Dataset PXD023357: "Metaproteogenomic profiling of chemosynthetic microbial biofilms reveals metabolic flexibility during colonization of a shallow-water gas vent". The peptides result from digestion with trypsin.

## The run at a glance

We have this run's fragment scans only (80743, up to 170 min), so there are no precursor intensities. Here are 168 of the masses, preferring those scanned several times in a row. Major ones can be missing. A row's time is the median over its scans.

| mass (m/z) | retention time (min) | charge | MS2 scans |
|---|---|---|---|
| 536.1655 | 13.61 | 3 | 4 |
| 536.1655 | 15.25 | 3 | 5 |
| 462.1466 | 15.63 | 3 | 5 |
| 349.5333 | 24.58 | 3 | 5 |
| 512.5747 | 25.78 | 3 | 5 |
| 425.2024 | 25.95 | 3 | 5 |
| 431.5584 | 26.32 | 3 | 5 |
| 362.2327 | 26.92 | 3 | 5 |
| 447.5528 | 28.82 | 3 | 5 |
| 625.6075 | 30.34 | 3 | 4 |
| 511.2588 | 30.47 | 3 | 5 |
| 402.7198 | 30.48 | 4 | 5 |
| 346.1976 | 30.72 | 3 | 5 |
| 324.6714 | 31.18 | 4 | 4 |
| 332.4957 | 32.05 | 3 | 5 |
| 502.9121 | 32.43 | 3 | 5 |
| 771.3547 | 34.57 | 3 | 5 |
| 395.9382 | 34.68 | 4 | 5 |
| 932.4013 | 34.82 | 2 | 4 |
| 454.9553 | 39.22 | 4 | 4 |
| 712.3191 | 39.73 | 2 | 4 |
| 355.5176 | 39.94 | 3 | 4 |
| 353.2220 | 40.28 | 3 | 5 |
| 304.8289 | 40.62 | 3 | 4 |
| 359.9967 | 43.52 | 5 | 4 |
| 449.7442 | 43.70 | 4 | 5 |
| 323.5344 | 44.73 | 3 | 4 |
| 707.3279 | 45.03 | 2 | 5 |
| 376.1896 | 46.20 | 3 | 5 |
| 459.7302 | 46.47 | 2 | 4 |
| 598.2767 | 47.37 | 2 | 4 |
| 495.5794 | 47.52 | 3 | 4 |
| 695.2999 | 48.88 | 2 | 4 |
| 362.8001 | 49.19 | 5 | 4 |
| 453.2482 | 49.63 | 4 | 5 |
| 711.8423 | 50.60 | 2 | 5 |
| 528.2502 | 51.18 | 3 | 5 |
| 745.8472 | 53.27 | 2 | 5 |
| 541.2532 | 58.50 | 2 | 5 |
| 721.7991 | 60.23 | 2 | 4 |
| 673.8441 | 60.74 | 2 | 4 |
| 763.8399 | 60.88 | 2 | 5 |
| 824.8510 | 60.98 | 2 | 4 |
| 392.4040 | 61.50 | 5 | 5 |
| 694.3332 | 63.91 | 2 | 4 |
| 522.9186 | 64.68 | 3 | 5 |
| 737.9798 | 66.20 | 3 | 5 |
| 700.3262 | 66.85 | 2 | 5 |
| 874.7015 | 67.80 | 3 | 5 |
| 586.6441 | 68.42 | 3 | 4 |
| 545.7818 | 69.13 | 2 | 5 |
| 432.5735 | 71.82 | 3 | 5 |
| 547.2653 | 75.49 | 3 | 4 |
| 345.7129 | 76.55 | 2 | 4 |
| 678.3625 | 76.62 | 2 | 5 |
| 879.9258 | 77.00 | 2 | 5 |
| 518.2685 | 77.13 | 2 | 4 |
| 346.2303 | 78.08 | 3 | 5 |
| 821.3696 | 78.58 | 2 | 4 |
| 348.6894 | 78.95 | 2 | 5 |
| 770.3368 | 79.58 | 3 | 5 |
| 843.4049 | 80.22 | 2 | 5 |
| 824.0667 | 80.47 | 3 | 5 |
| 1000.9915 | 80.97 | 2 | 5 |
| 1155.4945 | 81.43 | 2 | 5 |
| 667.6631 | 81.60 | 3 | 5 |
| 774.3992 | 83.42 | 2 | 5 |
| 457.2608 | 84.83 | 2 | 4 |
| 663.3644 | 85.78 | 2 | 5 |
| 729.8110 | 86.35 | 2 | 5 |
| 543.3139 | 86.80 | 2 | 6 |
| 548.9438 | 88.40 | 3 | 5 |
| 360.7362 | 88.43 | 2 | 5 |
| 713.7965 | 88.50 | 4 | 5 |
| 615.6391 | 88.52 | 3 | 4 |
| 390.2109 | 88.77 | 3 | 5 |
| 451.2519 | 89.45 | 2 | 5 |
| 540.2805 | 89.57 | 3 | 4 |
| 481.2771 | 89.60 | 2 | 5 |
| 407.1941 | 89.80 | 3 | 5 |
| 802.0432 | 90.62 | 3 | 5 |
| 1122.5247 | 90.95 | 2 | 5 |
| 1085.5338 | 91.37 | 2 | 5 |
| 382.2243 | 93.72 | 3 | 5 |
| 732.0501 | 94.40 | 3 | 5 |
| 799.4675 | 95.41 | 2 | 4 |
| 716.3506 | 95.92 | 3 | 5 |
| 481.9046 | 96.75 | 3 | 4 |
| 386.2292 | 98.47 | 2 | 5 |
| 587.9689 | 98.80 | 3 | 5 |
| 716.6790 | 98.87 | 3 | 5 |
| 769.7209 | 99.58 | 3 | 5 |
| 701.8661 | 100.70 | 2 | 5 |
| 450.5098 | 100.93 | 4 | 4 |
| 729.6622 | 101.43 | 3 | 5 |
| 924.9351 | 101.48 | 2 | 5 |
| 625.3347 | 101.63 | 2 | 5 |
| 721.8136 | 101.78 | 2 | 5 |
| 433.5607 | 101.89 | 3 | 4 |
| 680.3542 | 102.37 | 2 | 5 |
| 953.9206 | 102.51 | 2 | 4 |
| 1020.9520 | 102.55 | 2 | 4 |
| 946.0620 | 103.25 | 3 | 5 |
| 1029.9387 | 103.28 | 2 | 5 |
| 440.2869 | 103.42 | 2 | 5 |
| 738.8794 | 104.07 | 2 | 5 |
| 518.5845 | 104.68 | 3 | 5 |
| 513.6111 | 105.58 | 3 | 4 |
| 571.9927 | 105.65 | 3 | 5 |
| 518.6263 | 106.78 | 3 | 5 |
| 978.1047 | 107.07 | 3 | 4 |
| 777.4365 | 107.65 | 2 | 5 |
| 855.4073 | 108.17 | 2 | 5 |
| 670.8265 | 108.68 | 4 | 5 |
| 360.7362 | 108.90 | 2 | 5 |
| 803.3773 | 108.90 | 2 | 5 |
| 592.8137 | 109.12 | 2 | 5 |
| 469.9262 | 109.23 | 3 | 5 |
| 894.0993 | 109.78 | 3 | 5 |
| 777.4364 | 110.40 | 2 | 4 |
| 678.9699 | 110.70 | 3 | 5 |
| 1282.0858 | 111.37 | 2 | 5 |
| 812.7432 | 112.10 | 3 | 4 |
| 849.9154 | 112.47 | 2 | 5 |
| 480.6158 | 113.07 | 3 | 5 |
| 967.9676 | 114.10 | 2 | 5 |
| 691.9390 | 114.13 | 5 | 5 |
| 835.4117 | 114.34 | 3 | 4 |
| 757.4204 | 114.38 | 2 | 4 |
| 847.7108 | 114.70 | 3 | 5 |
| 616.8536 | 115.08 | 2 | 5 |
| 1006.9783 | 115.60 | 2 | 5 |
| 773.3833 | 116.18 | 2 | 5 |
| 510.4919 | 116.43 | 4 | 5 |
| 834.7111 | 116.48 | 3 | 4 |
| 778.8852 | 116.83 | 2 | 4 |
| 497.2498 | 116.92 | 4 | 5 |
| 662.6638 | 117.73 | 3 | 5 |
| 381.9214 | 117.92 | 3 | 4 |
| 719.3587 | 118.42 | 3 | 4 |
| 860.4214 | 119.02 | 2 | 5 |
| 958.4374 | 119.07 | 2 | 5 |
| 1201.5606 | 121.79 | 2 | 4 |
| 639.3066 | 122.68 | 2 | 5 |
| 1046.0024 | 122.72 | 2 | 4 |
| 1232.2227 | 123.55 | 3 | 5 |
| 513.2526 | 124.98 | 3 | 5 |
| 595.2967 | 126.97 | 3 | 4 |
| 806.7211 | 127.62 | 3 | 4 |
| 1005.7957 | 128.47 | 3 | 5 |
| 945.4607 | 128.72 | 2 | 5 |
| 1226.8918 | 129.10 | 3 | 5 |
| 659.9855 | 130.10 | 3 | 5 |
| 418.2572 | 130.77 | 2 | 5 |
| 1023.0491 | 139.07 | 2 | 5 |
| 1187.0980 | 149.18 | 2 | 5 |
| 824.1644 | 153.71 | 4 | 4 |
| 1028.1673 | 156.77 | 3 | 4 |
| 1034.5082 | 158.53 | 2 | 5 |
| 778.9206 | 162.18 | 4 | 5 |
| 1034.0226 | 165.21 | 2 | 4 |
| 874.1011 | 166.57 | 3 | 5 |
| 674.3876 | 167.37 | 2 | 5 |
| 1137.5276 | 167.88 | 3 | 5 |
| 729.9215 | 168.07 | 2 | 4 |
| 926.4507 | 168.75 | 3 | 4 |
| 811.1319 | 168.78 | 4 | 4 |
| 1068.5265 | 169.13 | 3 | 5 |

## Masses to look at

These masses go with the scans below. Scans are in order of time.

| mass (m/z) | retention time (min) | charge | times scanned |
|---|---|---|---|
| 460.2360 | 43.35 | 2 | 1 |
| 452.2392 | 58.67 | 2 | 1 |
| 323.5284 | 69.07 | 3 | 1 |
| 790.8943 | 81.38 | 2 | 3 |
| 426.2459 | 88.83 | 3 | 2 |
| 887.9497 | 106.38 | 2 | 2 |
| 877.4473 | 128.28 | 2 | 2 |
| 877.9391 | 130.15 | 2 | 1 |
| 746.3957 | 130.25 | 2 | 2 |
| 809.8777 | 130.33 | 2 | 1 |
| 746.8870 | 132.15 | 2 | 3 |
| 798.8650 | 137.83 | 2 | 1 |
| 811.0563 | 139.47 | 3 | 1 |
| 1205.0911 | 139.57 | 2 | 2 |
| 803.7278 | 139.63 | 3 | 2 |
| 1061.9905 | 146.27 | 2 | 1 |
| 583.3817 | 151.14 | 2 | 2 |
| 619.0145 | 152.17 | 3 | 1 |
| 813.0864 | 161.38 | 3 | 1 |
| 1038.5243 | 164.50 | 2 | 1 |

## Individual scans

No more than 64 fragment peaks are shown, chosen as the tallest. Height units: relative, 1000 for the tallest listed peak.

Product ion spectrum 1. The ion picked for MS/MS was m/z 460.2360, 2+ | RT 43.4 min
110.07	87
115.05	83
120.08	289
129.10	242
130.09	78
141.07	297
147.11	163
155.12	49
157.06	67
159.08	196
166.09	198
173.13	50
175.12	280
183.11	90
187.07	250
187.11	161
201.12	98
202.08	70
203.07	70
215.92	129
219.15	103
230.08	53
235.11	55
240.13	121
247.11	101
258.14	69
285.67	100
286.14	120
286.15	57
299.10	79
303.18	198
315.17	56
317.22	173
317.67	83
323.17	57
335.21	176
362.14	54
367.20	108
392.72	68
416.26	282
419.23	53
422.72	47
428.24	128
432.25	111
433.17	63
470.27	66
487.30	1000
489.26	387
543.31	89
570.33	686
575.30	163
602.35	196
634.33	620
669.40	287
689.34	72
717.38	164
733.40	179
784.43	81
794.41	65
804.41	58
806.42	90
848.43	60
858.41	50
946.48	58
Assigned peaks:
y1 175.12
y2 303.18
y3 416.26
y4 487.30
y5 634.33
y5++ 317.67
y6 733.40
y6++ 367.20
y7 848.43
b2 187.07
b3 286.14
b4 433.17
y2-NH3 286.15
y4-NH3 470.27
y5-CH4SO 570.33
y5-CH4SO++ 285.67
y6-CH4SO 669.40
y6-CH4SO++ 335.21
y7-CH4SO 784.43
a2 159.08
a3 258.14
prec-CH4SO++ 428.24
DVM[+15.9949] internal 362.14
Sequences that fit: {"ADVM[+15.9949]ALQR": "very strong"}

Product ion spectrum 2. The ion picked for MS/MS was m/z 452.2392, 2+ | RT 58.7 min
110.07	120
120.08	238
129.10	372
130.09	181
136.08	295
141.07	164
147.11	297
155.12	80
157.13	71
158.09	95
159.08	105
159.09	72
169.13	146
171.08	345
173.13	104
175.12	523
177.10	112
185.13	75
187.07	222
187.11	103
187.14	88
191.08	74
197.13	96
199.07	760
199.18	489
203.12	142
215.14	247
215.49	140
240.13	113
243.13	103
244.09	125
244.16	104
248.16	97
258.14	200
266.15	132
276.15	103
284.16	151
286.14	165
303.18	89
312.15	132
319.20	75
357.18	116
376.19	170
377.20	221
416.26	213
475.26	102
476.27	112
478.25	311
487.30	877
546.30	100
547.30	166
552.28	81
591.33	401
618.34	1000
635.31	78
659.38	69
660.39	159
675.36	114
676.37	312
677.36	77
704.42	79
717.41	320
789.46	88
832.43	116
Relative to scan 1, this peptide measures about 15.99 Da lighter. Recurring here: scan 1's b2, b3, y1, y2, y3 and y4. Moved by the same mass: scan 1's y5 to 618.34, y6 to 717.41, y7 to 832.43.
Assigned peaks:
y1 175.12
y2 303.18
y3 416.26
y4 487.30
y5 618.34
y6 717.41
y7 832.43
b2 187.07
b3 286.14
y1-NH3 158.09
a2 159.08
a3 258.14
Sequences that fit: {"ADVMALQR": "very strong"}

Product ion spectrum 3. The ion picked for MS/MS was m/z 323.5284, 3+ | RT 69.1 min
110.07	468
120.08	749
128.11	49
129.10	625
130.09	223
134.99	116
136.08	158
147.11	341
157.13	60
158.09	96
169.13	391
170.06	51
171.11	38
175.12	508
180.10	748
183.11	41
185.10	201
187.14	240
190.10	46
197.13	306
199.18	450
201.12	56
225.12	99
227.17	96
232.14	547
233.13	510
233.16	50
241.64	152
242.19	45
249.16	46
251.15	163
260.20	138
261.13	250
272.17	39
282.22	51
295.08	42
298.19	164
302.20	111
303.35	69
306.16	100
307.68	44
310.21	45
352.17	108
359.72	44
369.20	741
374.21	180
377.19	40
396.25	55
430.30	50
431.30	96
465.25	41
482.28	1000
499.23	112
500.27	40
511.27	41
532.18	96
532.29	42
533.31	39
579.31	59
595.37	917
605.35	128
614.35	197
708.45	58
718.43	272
Assigned peaks:
y1 175.12
y2 232.14
y3 369.20
y3++ 185.10
y4 482.28
y4++ 241.64
y5 595.37
y5++ 298.19
y6 708.45
b2 261.13
b3 374.21
y1-NH3 158.09
y3-NH3 352.17
y4-NH3 465.25
b2-CH4SO 197.13
b3-CH4SO 310.21
a2 233.13
prec-CH4SO+++ 302.20
II-CO internal 199.18
II internal 227.17
LH internal 251.15
immonium H 110.07
Sequences that fit: {"LM[+15.9949]IILHGR": "very strong"}

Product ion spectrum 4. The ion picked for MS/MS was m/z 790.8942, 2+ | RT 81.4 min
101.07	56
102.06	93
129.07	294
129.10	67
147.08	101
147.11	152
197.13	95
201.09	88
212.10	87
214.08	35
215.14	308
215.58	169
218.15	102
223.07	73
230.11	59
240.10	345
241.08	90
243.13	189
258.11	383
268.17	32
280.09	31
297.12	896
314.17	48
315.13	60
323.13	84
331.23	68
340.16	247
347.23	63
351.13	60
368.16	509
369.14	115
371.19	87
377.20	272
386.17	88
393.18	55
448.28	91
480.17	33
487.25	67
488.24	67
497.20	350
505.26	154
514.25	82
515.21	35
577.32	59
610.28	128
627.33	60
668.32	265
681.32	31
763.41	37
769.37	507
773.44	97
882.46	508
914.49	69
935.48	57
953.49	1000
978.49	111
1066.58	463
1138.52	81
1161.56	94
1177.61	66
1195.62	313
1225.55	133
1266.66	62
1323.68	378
Assigned peaks:
y1 147.11
y3 377.20
y4 505.26
y5 668.32
y6 769.37
y7 882.46
y8 953.49
y9 1066.58
y10 1195.62
y11 1266.66
y12 1323.68
b2 258.11
b3 315.13
b4 386.17
b5 515.21
y1-H2O 129.10
y4-H2O 487.25
y4-NH3 488.24
y8-H2O 935.48
y10-H2O 1177.61
b2-H2O 240.10
b2-NH3 241.08
b3-H2O 297.12
b4-H2O 368.16
b4-NH3 369.14
b5-H2O 497.20
b6-H2O 610.28
b7-H2O 681.32
a1 102.06
a2 230.11
GA internal 129.07
LT-H2O internal 197.13
AE internal 201.09
LT internal 215.14
EI internal 243.13
AEI internal 314.17
GAEI internal 371.19
TYQ internal 393.18
immonium Q 101.07
Sequences that fit: {"EQGAEIALTYQTEK": "very strong"}

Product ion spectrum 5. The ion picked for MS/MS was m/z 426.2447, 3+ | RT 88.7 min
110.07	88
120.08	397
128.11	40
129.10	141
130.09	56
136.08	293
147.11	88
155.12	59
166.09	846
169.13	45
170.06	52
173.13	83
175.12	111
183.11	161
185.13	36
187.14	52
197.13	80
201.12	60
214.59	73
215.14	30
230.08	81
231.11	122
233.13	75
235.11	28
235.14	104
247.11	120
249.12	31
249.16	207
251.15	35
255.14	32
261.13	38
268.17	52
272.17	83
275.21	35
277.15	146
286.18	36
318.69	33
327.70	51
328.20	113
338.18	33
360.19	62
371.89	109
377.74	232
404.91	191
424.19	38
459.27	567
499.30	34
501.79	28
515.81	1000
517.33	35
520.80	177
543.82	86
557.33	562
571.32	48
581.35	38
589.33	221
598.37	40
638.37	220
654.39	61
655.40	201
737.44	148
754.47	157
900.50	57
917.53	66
Assigned peaks:
y1 175.12
y2 272.17
y6 655.40
y6++ 328.20
y7 754.47
y7++ 377.74
y8 917.53
y8++ 459.27
y9++ 515.81
y10++ 589.33
b2 247.11
b3 360.19
y2-NH3 255.14
y5-NH3 581.35
y6-NH3 638.37
y7-NH3 737.44
y8-NH3 900.50
y10-CH4SO++ 557.33
b2-CH4SO 183.11
prec-CH4SO+++ 404.91
M[+15.9949]L-CO internal 233.13
LY-CO internal 249.16
M[+15.9949]L internal 261.13
LY internal 277.15
M[+15.9949]LY internal 424.19
immonium Y 136.08
Sequences that fit: {"VM[+15.9949]LYVGGLRPR": "very strong"}

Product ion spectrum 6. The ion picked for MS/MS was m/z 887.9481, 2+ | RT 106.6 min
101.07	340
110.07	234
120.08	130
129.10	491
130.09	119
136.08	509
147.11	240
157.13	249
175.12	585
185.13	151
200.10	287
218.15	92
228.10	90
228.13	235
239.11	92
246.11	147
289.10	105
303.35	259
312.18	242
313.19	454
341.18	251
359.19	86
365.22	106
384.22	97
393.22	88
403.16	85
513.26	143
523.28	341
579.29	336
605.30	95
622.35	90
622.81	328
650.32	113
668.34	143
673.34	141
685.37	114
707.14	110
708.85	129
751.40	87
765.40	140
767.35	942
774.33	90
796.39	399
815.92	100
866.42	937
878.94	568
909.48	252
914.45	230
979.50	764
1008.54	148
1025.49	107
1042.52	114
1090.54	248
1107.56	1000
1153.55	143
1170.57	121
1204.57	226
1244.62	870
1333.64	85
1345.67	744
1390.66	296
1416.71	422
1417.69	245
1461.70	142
Assigned peaks:
y1 175.12
y3 393.22
y5 579.29
y7 767.35
y8 866.42
y9 979.50
y10 1107.56
y11 1244.62
y11++ 622.81
y12 1345.67
y12++ 673.34
y13 1416.71
y13++ 708.85
y14++ 765.40
y15++ 815.92
b3 246.11
b4 359.19
b7 668.34
b8 796.39
b9 909.48
b10 1008.54
y10-NH3 1090.54
b3-H2O 228.10
b4-H2O 341.18
b6-H2O 513.26
b7-H2O 650.32
prec-H2O++ 878.94
LA-CO internal 157.13
LA internal 185.13
TH internal 239.11
immonium Q 101.07
immonium H 110.07
immonium F 120.08
Sequences that fit: {"SGTLATHQIVGMGEAFR": "very strong"}

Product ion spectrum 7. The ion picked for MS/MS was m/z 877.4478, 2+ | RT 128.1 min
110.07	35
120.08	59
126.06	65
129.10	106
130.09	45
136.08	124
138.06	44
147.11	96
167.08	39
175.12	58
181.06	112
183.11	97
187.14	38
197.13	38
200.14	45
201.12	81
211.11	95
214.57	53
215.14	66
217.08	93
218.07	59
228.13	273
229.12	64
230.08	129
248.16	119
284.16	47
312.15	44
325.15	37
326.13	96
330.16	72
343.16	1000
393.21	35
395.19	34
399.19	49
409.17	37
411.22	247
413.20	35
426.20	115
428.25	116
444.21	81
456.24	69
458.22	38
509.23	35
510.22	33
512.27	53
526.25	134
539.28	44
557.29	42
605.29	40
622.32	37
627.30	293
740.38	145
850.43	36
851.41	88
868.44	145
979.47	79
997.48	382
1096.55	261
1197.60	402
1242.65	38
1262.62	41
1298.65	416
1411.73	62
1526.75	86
Assigned peaks:
y1 147.11
y2 248.16
y3 411.22
y4 526.25
y5 627.30
y6 740.38
y7 868.44
y8 997.48
y9 1096.55
y10 1197.60
y11 1298.65
y12 1411.73
y13 1526.75
b2 228.13
b3 343.16
b4 456.24
b5 557.29
y1-H2O 129.10
y1-NH3 130.09
y3-H2O 393.21
y7-H2O 850.43
y7-NH3 851.41
y8-H2O 979.47
b2-NH3 211.11
b3-H2O 325.15
b3-NH3 326.13
b5-H2O 539.28
a2 200.14
a4 428.25
TV-H2O internal 183.11
LT-CO internal 187.14
LT-H2O internal 197.13
TV internal 201.12
LT internal 215.14
TD internal 217.08
DL internal 229.12
ND internal 230.08
DLT-H2O internal 312.15
DLT internal 330.16
NDLT internal 444.21
TVEQ internal 458.22
immonium Y 136.08
Sequences that fit: {"LNDLTTVEQITDYTK": "very strong"}

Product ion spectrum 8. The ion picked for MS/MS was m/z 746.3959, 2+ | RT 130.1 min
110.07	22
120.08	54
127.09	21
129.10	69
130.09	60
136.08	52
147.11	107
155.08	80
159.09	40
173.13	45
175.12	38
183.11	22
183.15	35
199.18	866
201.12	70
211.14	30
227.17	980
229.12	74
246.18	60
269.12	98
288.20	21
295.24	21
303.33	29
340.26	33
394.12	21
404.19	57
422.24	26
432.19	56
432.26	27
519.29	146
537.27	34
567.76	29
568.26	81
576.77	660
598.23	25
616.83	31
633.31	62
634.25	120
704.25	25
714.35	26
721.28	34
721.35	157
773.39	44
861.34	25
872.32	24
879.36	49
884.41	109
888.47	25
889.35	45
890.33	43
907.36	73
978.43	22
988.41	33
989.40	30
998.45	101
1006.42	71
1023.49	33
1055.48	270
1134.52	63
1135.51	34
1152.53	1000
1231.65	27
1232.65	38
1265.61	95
Assigned peaks:
y1 147.11
y2 246.18
y3 432.26
y4 519.29
y6 721.35
y7 884.41
y8 998.45
y9 1055.48
y10 1152.53
y10++ 576.77
y11 1265.61
y11++ 633.31
b2 227.17
b3 340.26
y1-H2O 129.10
y1-NH3 130.09
y10-H2O 1134.52
y10-NH3 1135.51
y10-H2O++ 567.76
y10-NH3++ 568.26
a2 199.18
PG-CO internal 127.09
PG internal 155.08
IP-CO internal 183.15
IP internal 211.14
PGN internal 269.12
PGNY internal 432.19
PGNYSD internal 634.25
immonium Y 136.08
immonium W 159.09
Sequences that fit: {"LIIPGNYSDSWVK": "very strong"}

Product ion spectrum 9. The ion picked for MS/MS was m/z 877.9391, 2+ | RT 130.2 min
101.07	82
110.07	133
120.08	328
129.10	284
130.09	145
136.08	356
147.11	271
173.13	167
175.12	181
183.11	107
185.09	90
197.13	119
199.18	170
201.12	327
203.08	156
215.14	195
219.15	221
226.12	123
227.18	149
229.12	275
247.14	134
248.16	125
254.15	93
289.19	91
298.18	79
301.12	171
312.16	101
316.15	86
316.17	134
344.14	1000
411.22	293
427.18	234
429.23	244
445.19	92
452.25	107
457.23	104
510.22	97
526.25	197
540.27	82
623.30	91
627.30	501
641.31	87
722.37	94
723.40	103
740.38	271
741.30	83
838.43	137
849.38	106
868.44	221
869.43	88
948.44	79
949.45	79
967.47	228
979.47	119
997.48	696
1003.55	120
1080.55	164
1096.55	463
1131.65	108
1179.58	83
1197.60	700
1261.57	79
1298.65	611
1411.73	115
Relative to scan 7, the neutral mass is about 0.98 Da heavier. The peaks in common include that scan's y5, y6, y7, y8, y9, y10, y11 and y12. Moved by the same mass: that scan's b2 to 229.12, b3 to 344.14, b4 to 457.23.
Assigned peaks:
y1 147.11
y2 248.16
y3 411.22
y4 526.25
y5 627.30
y6 740.38
y7 868.44
y8 997.48
y9 1096.55
y10 1197.60
y11 1298.65
y12 1411.73
b2 229.12
b3 344.14
b4 457.23
y1-H2O 129.10
y1-NH3 130.09
y6-H2O 722.37
y8-H2O 979.47
y10-H2O 1179.58
b5-H2O 540.27
b6-H2O 641.31
a2 201.12
a3 316.15
a4 429.23
prec-NH3++ 869.43
LT-H2O internal 197.13
LT internal 215.14
N[+0.9840]DLT internal 445.19
immonium Q 101.07
immonium Y 136.08
Sequences that fit: {"LN[+0.9840]DLTTVEQITDYTK": "very strong"}

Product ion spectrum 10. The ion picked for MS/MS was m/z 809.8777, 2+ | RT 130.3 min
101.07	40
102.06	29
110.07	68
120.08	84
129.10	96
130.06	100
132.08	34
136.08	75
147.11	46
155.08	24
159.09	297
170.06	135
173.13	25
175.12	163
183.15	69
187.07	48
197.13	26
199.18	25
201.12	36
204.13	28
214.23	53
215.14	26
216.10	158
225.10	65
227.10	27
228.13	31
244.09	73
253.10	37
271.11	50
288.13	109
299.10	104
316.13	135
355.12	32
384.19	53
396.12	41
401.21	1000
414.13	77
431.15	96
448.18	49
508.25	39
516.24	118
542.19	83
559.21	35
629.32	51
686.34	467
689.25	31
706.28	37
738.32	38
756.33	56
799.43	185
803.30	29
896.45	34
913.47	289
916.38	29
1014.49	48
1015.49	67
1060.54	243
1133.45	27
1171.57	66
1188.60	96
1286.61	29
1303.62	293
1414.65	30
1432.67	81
Assigned peaks:
y1 175.12
y3 401.21
y4 516.24
y5 629.32
y6 686.34
y7 799.43
y8 913.47
y9 1060.54
y10 1188.60
y11 1303.62
y12 1432.67
b2 316.13
b3 431.15
b4 559.21
b5 706.28
y3-NH3 384.19
y8-NH3 896.45
y10-NH3 1171.57
y11-NH3 1286.61
y12-H2O 1414.65
b4-NH3 542.19
b5-NH3 689.25
b6-NH3 803.30
b7-NH3 916.38
a2 288.13
PE internal 227.10
NL internal 228.13
DQ internal 244.09
immonium Q 101.07
immonium E 102.06
immonium F 120.08
immonium W 159.09
Sequences that fit: {"WEDQFNLGLDPER": "very strong"}

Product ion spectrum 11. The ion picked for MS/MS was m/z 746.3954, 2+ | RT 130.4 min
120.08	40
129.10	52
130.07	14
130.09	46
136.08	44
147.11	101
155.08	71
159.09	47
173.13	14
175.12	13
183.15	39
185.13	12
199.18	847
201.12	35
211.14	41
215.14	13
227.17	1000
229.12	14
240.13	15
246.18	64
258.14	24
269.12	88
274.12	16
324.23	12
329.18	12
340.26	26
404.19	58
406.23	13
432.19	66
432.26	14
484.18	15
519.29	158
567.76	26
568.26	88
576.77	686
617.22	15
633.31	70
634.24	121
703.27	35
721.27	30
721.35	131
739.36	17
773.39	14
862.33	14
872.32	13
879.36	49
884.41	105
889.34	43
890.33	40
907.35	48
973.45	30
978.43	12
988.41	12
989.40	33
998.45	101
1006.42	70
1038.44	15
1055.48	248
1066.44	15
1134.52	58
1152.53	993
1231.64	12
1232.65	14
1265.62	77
The same precursor as scan 8 and at about the same time. Recurring here: that scan's y6, y7, y8, y9, y10, y10++, y11 and y11++.
Assigned peaks:
y1 147.11
y2 246.18
y3 432.26
y4 519.29
y6 721.35
y7 884.41
y8 998.45
y9 1055.48
y10 1152.53
y10++ 576.77
y11 1265.62
y11++ 633.31
b2 227.17
b3 340.26
y1-H2O 129.10
y1-NH3 130.09
y9-NH3 1038.44
y10-H2O 1134.52
y10-H2O++ 567.76
y10-NH3++ 568.26
a2 199.18
PG internal 155.08
IP-CO internal 183.15
IP internal 211.14
PGN internal 269.12
SW internal 274.12
IIP internal 324.23
PGNY internal 432.19
PGNYSD internal 634.24
immonium Y 136.08
immonium W 159.09
Sequences that fit: {"LIIPGNYSDSWVK": "very strong"}

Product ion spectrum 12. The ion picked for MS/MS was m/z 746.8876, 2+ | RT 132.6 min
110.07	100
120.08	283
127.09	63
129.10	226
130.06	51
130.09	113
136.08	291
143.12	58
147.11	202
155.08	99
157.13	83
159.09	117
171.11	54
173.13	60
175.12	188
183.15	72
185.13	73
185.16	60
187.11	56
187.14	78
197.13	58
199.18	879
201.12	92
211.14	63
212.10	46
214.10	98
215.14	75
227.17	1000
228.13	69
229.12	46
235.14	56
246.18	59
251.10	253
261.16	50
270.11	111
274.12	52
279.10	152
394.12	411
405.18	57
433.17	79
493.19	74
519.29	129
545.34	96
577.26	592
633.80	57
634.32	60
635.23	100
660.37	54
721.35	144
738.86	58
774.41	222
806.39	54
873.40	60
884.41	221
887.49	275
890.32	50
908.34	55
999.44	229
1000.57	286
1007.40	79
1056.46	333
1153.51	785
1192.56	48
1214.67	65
Relative to scan 8, the neutral mass is about 0.98 Da heavier. Shared peaks include scan 8's b2, y1, y2, y4, y6 and y7. Moved by the same mass, divided by the ion's charge: that scan's y8 to 999.44, y9 to 1056.46, y10 to 1153.51, y10++ to 577.26, y11++ to 633.80.
Assigned peaks:
y1 147.11
y2 246.18
y4 519.29
y5 634.32
y6 721.35
y7 884.41
y8 999.44
y9 1056.46
y10 1153.51
y10++ 577.26
y11++ 633.80
b2 227.17
y1-H2O 129.10
y1-NH3 130.09
a2 199.18
PG-CO internal 127.09
PG internal 155.08
IP-CO internal 183.15
IP internal 211.14
YS internal 251.10
PGN[+0.9840] internal 270.11
SW internal 274.12
N[+0.9840]Y internal 279.10
PGN[+0.9840]Y internal 433.17
PGN[+0.9840]YSD internal 635.23
immonium Y 136.08
immonium W 159.09
Sequences that fit: {"LIIPGN[+0.9840]YSDSWVK": "very strong"}

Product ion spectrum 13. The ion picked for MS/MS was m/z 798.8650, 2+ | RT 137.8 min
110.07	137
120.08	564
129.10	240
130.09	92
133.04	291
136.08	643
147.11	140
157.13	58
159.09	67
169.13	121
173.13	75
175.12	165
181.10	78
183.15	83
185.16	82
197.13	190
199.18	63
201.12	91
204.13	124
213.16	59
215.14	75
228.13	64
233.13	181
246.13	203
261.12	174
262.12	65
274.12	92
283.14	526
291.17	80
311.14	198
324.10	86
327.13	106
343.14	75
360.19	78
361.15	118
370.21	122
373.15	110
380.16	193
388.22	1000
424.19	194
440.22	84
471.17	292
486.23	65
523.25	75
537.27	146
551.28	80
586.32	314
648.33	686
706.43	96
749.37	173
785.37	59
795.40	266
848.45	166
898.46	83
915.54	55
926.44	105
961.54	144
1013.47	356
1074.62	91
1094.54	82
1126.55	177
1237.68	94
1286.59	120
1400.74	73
Assigned peaks:
y1 147.11
y2 204.13
y3 291.17
y4 388.22
y5 551.28
y6 648.33
y7 795.40
y8 926.44
y9 1013.47
y10 1126.55
y11 1286.59
b2 311.14
b3 471.17
y1-H2O 129.10
y1-NH3 130.09
y4-H2O 370.21
a2 283.14
LS-CO internal 173.13
LS internal 201.12
PY-CO internal 233.13
C[+57.0215]L-CO internal 246.13
PY internal 261.12
C[+57.0215]L internal 274.12
YC[+57.0215] internal 324.10
C[+57.0215]LS-H2O internal 343.14
C[+57.0215]LS internal 361.15
immonium F 120.08
immonium C(cam) 133.04
immonium Y 136.08
Sequences that fit: {"FYC[+57.0215]LSMFPYPSGK": "very strong"}
Probably co-isolated: VPYYIIVYPNDLK, 2+, precursor 798.94. Ions: b2 197.13, b3 360.19, b4 523.25, y5 586.32, y7 848.45, y8 961.54, y9 1074.62, y10 1237.68, y11 1400.74

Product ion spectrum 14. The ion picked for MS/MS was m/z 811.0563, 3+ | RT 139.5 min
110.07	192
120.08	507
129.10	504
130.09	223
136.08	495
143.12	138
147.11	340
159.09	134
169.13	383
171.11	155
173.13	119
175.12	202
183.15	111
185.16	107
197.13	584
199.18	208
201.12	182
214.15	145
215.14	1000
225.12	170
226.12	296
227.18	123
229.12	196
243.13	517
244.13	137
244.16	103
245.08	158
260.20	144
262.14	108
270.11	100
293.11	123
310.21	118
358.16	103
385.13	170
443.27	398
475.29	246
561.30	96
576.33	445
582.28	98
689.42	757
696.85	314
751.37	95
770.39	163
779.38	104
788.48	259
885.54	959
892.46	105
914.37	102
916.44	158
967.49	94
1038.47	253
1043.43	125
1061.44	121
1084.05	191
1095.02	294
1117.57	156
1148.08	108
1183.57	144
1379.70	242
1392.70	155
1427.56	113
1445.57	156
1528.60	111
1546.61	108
Assigned peaks:
y1 147.11
y2 260.20
y5 475.29
y6 576.33
y8 788.48
y9 885.54
y9++ 443.27
y17++ 916.44
y19++ 1038.47
y20++ 1095.02
b2 243.13
b7 914.37
b8 1061.44
b12 1445.57
b13 1546.61
y1-H2O 129.10
y1-NH3 130.09
y4-NH3++ 201.12
b2-H2O 225.12
b5-H2O 582.28
b8-H2O 1043.43
b12-H2O 1427.56
b13-H2O 1528.60
a2 215.14
LL-CO internal 199.18
LL internal 227.18
LD internal 229.12
DE internal 245.08
PGD internal 270.11
EY internal 293.11
PIV internal 310.21
LDE internal 358.16
PGDD internal 385.13
immonium F 120.08
immonium Y 136.08
Sequences that fit: {"ELLDEYEFPGDDTPIVTGSALK with a sodium ion in place of a proton (+21.982 Da); the site is not settled": "strong"}

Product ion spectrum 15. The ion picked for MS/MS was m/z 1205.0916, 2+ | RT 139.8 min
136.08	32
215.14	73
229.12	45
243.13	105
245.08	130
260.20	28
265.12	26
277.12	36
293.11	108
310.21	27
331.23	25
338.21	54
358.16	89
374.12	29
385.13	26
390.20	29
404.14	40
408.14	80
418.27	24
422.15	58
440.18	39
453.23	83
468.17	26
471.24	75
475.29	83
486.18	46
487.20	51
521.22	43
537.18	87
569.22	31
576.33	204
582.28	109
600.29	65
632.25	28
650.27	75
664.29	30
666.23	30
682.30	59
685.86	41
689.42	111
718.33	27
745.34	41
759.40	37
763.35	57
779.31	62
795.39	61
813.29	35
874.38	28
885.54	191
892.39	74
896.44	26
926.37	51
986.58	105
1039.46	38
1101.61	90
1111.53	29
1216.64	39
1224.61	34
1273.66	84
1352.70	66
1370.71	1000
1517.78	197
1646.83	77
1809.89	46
Against scan 14, this peptide measures about 21.98 Da lighter. Recurring here: that scan's b2, y2, y5, y6 and y9. Shifted by that mass: that scan's b7 to 892.39, b8 to 1039.46.
Assigned peaks:
y2 260.20
y3 331.23
y4 418.27
y5 475.29
y6 576.33
y9 885.54
y10 986.58
y11 1101.61
y12 1216.64
y13 1273.66
y14 1370.71
y14++ 685.86
y15 1517.78
y15++ 759.40
y16 1646.83
y17 1809.89
b2 243.13
b4 471.24
b5 600.29
b6 763.35
b7 892.39
b8 1039.46
y14-H2O 1352.70
y17-H2O++ 896.44
b3-H2O 338.21
b4-H2O 453.23
b5-H2O 582.28
b6-H2O 745.34
b7-H2O 874.38
a2 215.14
LD internal 229.12
DE internal 245.08
EY-CO internal 265.12
EF internal 277.12
EY internal 293.11
PIV internal 310.21
LDE internal 358.16
PGDD internal 385.13
EYE-H2O internal 404.14
DEY internal 408.14
EYE internal 422.15
YEF internal 440.18
PGDDT internal 486.18
LDEY internal 521.22
DEYE internal 537.18
EYEF internal 569.22
immonium Y 136.08
Sequences that fit: {"ELLDEYEFPGDDTPIVTGSALK": "strong", "ELLDEYEFPGDDTPVITGSALK": "very weak"}

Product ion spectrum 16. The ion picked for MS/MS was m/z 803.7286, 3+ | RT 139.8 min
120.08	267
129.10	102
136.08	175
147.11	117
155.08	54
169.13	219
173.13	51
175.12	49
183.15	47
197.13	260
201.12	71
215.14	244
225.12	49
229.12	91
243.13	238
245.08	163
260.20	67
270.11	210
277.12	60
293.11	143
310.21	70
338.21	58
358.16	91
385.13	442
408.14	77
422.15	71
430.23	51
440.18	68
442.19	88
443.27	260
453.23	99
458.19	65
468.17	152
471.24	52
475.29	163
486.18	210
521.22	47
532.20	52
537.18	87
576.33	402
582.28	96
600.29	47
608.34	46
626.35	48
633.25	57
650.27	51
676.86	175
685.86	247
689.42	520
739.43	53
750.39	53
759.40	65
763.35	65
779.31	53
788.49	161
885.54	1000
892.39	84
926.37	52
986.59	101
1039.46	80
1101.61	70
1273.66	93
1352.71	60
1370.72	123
Same neutral mass as scan 15, at another charge and at about the same time. Shared peaks include that scan's y6, y9, y10, y11, y13, y14, y14++ and y15++.
Assigned peaks:
y1 147.11
y2 260.20
y5 475.29
y6 576.33
y7++ 338.21
y8 788.49
y9 885.54
y9++ 443.27
y10 986.59
y11 1101.61
y13 1273.66
y14 1370.72
y14++ 685.86
y15++ 759.40
b2 243.13
b4 471.24
b5 600.29
b6 763.35
b7 892.39
b8 1039.46
y1-H2O 129.10
y4-NH3++ 201.12
y14-H2O 1352.71
y14-H2O++ 676.86
y15-H2O++ 750.39
b2-H2O 225.12
b4-H2O 453.23
b5-H2O 582.28
a2 215.14
PG internal 155.08
LD internal 229.12
DE internal 245.08
PGD internal 270.11
EF internal 277.12
EY internal 293.11
PIV internal 310.21
LDE internal 358.16
PGDD internal 385.13
DEY internal 408.14
EYE internal 422.15
YEF internal 440.18
PGDDT internal 486.18
LDEY internal 521.22
DEYE internal 537.18
immonium F 120.08
immonium Y 136.08
Sequences that fit: {"ELLDEYEFPGDDTPIVTGSALK": "very strong"}

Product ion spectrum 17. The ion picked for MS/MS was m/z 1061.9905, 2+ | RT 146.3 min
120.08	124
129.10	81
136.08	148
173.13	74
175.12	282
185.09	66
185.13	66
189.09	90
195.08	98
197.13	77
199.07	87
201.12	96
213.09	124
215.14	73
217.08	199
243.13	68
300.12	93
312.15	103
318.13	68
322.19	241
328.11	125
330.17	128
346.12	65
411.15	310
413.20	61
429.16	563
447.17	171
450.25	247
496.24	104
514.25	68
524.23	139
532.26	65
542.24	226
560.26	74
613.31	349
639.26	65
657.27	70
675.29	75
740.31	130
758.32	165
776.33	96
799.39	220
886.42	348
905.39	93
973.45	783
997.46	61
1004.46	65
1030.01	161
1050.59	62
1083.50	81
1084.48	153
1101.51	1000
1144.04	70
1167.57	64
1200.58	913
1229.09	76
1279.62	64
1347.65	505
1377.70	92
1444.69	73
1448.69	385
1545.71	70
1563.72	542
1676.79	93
Assigned peaks:
y1 175.12
y2 322.19
y3 450.25
y4 613.31
y5 799.39
y6 886.42
y7 973.45
y8 1101.51
y9 1200.58
y10 1347.65
y11 1448.69
y12 1563.72
y13 1676.79
y16++ 997.46
b3 346.12
b4 447.17
b5 560.26
b6 675.29
b7 776.33
y8-H2O 1083.50
y8-NH3 1084.48
y12-H2O 1545.71
b2-H2O 213.09
b3-H2O 328.11
b4-H2O 429.16
b5-H2O 542.24
b6-H2O 657.27
b7-H2O 758.32
b8-H2O 905.39
b9-H2O 1004.46
a3 318.13
a5 532.26
TD-CO internal 189.09
TL-H2O internal 197.13
TD-H2O internal 199.07
TL internal 215.14
TD internal 217.08
DTL-H2O internal 312.15
DTL internal 330.17
immonium F 120.08
immonium Y 136.08
Sequences that fit: {"ETDTLDTFVQSSWYQFR": "very strong"}

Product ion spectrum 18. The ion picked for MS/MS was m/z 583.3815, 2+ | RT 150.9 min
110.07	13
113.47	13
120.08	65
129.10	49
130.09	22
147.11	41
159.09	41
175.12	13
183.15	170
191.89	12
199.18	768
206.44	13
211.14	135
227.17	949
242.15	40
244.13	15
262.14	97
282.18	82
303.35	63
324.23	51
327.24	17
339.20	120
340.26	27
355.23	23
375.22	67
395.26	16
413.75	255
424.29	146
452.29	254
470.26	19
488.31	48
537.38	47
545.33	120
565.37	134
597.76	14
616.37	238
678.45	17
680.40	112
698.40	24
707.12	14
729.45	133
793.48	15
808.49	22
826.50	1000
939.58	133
Assigned peaks:
y1 147.11
y2 262.14
y3 375.22
y4 488.31
y5 545.33
y6 616.37
y7 729.45
y8 826.50
y8++ 413.75
y9 939.58
b2 227.17
b3 340.26
b7 678.45
y1-H2O 129.10
y1-NH3 130.09
y2-H2O 244.13
y8-H2O 808.49
a2 199.18
IP-CO internal 183.15
IP internal 211.14
LAG internal 242.15
PLA internal 282.18
LIP internal 324.23
PLAG internal 339.20
LAGI internal 355.23
IPLA internal 395.26
PLAGI internal 452.29
PLAGII internal 565.37
Sequences that fit: {"ILIPLAGIIDK": "moderate", "ILIPLAGLIDK": "very weak"}

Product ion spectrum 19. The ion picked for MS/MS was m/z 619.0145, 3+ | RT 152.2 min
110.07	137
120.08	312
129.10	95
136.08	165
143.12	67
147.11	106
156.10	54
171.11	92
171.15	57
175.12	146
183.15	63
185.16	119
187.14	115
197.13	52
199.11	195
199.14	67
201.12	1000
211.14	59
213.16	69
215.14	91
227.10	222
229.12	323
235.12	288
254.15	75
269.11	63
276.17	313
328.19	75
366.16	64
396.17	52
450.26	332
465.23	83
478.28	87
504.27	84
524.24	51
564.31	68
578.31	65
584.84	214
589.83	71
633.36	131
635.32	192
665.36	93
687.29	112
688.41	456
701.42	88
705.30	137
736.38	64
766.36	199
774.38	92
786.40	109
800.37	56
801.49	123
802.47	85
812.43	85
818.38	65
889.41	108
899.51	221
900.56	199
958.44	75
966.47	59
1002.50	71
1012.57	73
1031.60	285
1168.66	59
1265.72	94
Assigned peaks: no ion series assigned
Sequences that fit: unknown

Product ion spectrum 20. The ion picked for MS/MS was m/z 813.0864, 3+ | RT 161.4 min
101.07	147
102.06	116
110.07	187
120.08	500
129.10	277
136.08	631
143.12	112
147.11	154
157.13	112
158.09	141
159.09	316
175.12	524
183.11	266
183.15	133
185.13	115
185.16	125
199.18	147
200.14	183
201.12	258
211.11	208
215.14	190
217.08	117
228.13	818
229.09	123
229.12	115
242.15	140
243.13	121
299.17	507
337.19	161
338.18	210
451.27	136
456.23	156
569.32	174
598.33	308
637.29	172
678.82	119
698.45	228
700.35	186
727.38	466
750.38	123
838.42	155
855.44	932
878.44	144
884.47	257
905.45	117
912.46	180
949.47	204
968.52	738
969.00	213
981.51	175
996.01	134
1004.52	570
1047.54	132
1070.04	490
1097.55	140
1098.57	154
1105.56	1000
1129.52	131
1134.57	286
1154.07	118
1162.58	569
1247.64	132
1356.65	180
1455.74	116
Assigned peaks:
y1 175.12
y2 338.18
y3 451.27
y4 598.33
y5 727.38
y6 855.44
y7 968.52
y11 1455.74
y14++ 912.46
y15++ 969.00
y16++ 1004.52
y17++ 1070.04
y18++ 1105.56
y19++ 1162.58
b2 228.13
b3 299.17
b12 1356.65
b12++ 678.82
y1-NH3 158.09
y6-NH3 838.42
y16-NH3++ 996.01
y19-NH3++ 1154.07
b2-NH3 211.11
a2 200.14
AI-CO internal 157.13
AI internal 185.13
LQ internal 242.15
immonium Q 101.07
immonium E 102.06
immonium F 120.08
immonium Y 136.08
Sequences that fit: {"INAMAIRPDMENLLQEFLYR": "very strong"}

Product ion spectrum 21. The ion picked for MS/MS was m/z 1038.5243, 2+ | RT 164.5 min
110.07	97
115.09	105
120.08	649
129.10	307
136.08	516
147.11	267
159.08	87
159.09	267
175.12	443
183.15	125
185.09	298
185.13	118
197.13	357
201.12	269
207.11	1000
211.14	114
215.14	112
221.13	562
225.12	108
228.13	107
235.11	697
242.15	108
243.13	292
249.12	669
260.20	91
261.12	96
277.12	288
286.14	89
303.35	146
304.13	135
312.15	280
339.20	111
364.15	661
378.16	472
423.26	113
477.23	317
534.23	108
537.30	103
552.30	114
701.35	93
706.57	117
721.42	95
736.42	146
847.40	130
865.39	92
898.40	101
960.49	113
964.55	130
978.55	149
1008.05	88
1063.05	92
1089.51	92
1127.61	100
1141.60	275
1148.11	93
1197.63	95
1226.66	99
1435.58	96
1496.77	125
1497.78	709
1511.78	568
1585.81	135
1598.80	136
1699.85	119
Assigned peaks:
y1 147.11
y2 260.20
y3 423.26
y4 552.30
y6 736.42
y8 978.55
y9 1141.60
y12 1511.78
y13 1598.80
b2 235.11
b3 364.15
b4 477.23
y1-H2O 129.10
a2 207.11
SP internal 185.09
AL internal 185.13
LS internal 201.12
EL-CO internal 215.14
EL-H2O internal 225.12
EL internal 243.13
FE-CO internal 249.12
FE internal 277.12
PSWY internal 534.23
immonium F 120.08
immonium Y 136.08
immonium W 159.09
Sequences that fit: {"SFELSPSWYIEALEYIK selected as M+1": "very strong"}

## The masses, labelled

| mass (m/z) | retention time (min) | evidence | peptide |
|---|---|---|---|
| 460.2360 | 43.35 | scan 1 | ADVM[+15.9949]ALQR |
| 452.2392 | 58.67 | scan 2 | ADVMALQR |
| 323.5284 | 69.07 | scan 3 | LM[+15.9949]IILHGR |
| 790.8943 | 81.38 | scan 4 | EQGAEIALTYQTEK |
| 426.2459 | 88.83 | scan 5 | VM[+15.9949]LYVGGLRPR |
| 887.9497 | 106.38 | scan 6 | SGTLATHQIVGMGEAFR |
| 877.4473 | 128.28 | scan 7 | LNDLTTVEQITDYTK |
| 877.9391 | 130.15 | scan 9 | LN[+0.9840]DLTTVEQITDYTK |
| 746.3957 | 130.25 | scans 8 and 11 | LIIPGNYSDSWVK |
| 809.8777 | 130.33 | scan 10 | WEDQFNLGLDPER |
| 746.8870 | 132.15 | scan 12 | LIIPGN[+0.9840]YSDSWVK |
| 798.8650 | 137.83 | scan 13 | FYC[+57.0215]LSMFPYPSGK |
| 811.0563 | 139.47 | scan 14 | ELLDEYEFPGDDTPIVTGSALK and a sodium ion in place of a proton (+21.982 Da), position not fixed by the fragments |
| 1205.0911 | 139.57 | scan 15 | ELLDEYEFPGDDTPIVTGSALK |
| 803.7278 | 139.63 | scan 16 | ELLDEYEFPGDDTPIVTGSALK |
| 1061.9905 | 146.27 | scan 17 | ETDTLDTFVQSSWYQFR |
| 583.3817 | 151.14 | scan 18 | ILIPLAGIIDK (I or L uncertain) |
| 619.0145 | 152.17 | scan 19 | unlabelled |
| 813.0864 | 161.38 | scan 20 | INAMAIRPDMENLLQEFLYR |
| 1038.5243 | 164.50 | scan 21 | SFELSPSWYIEALEYIK selected as M+1 |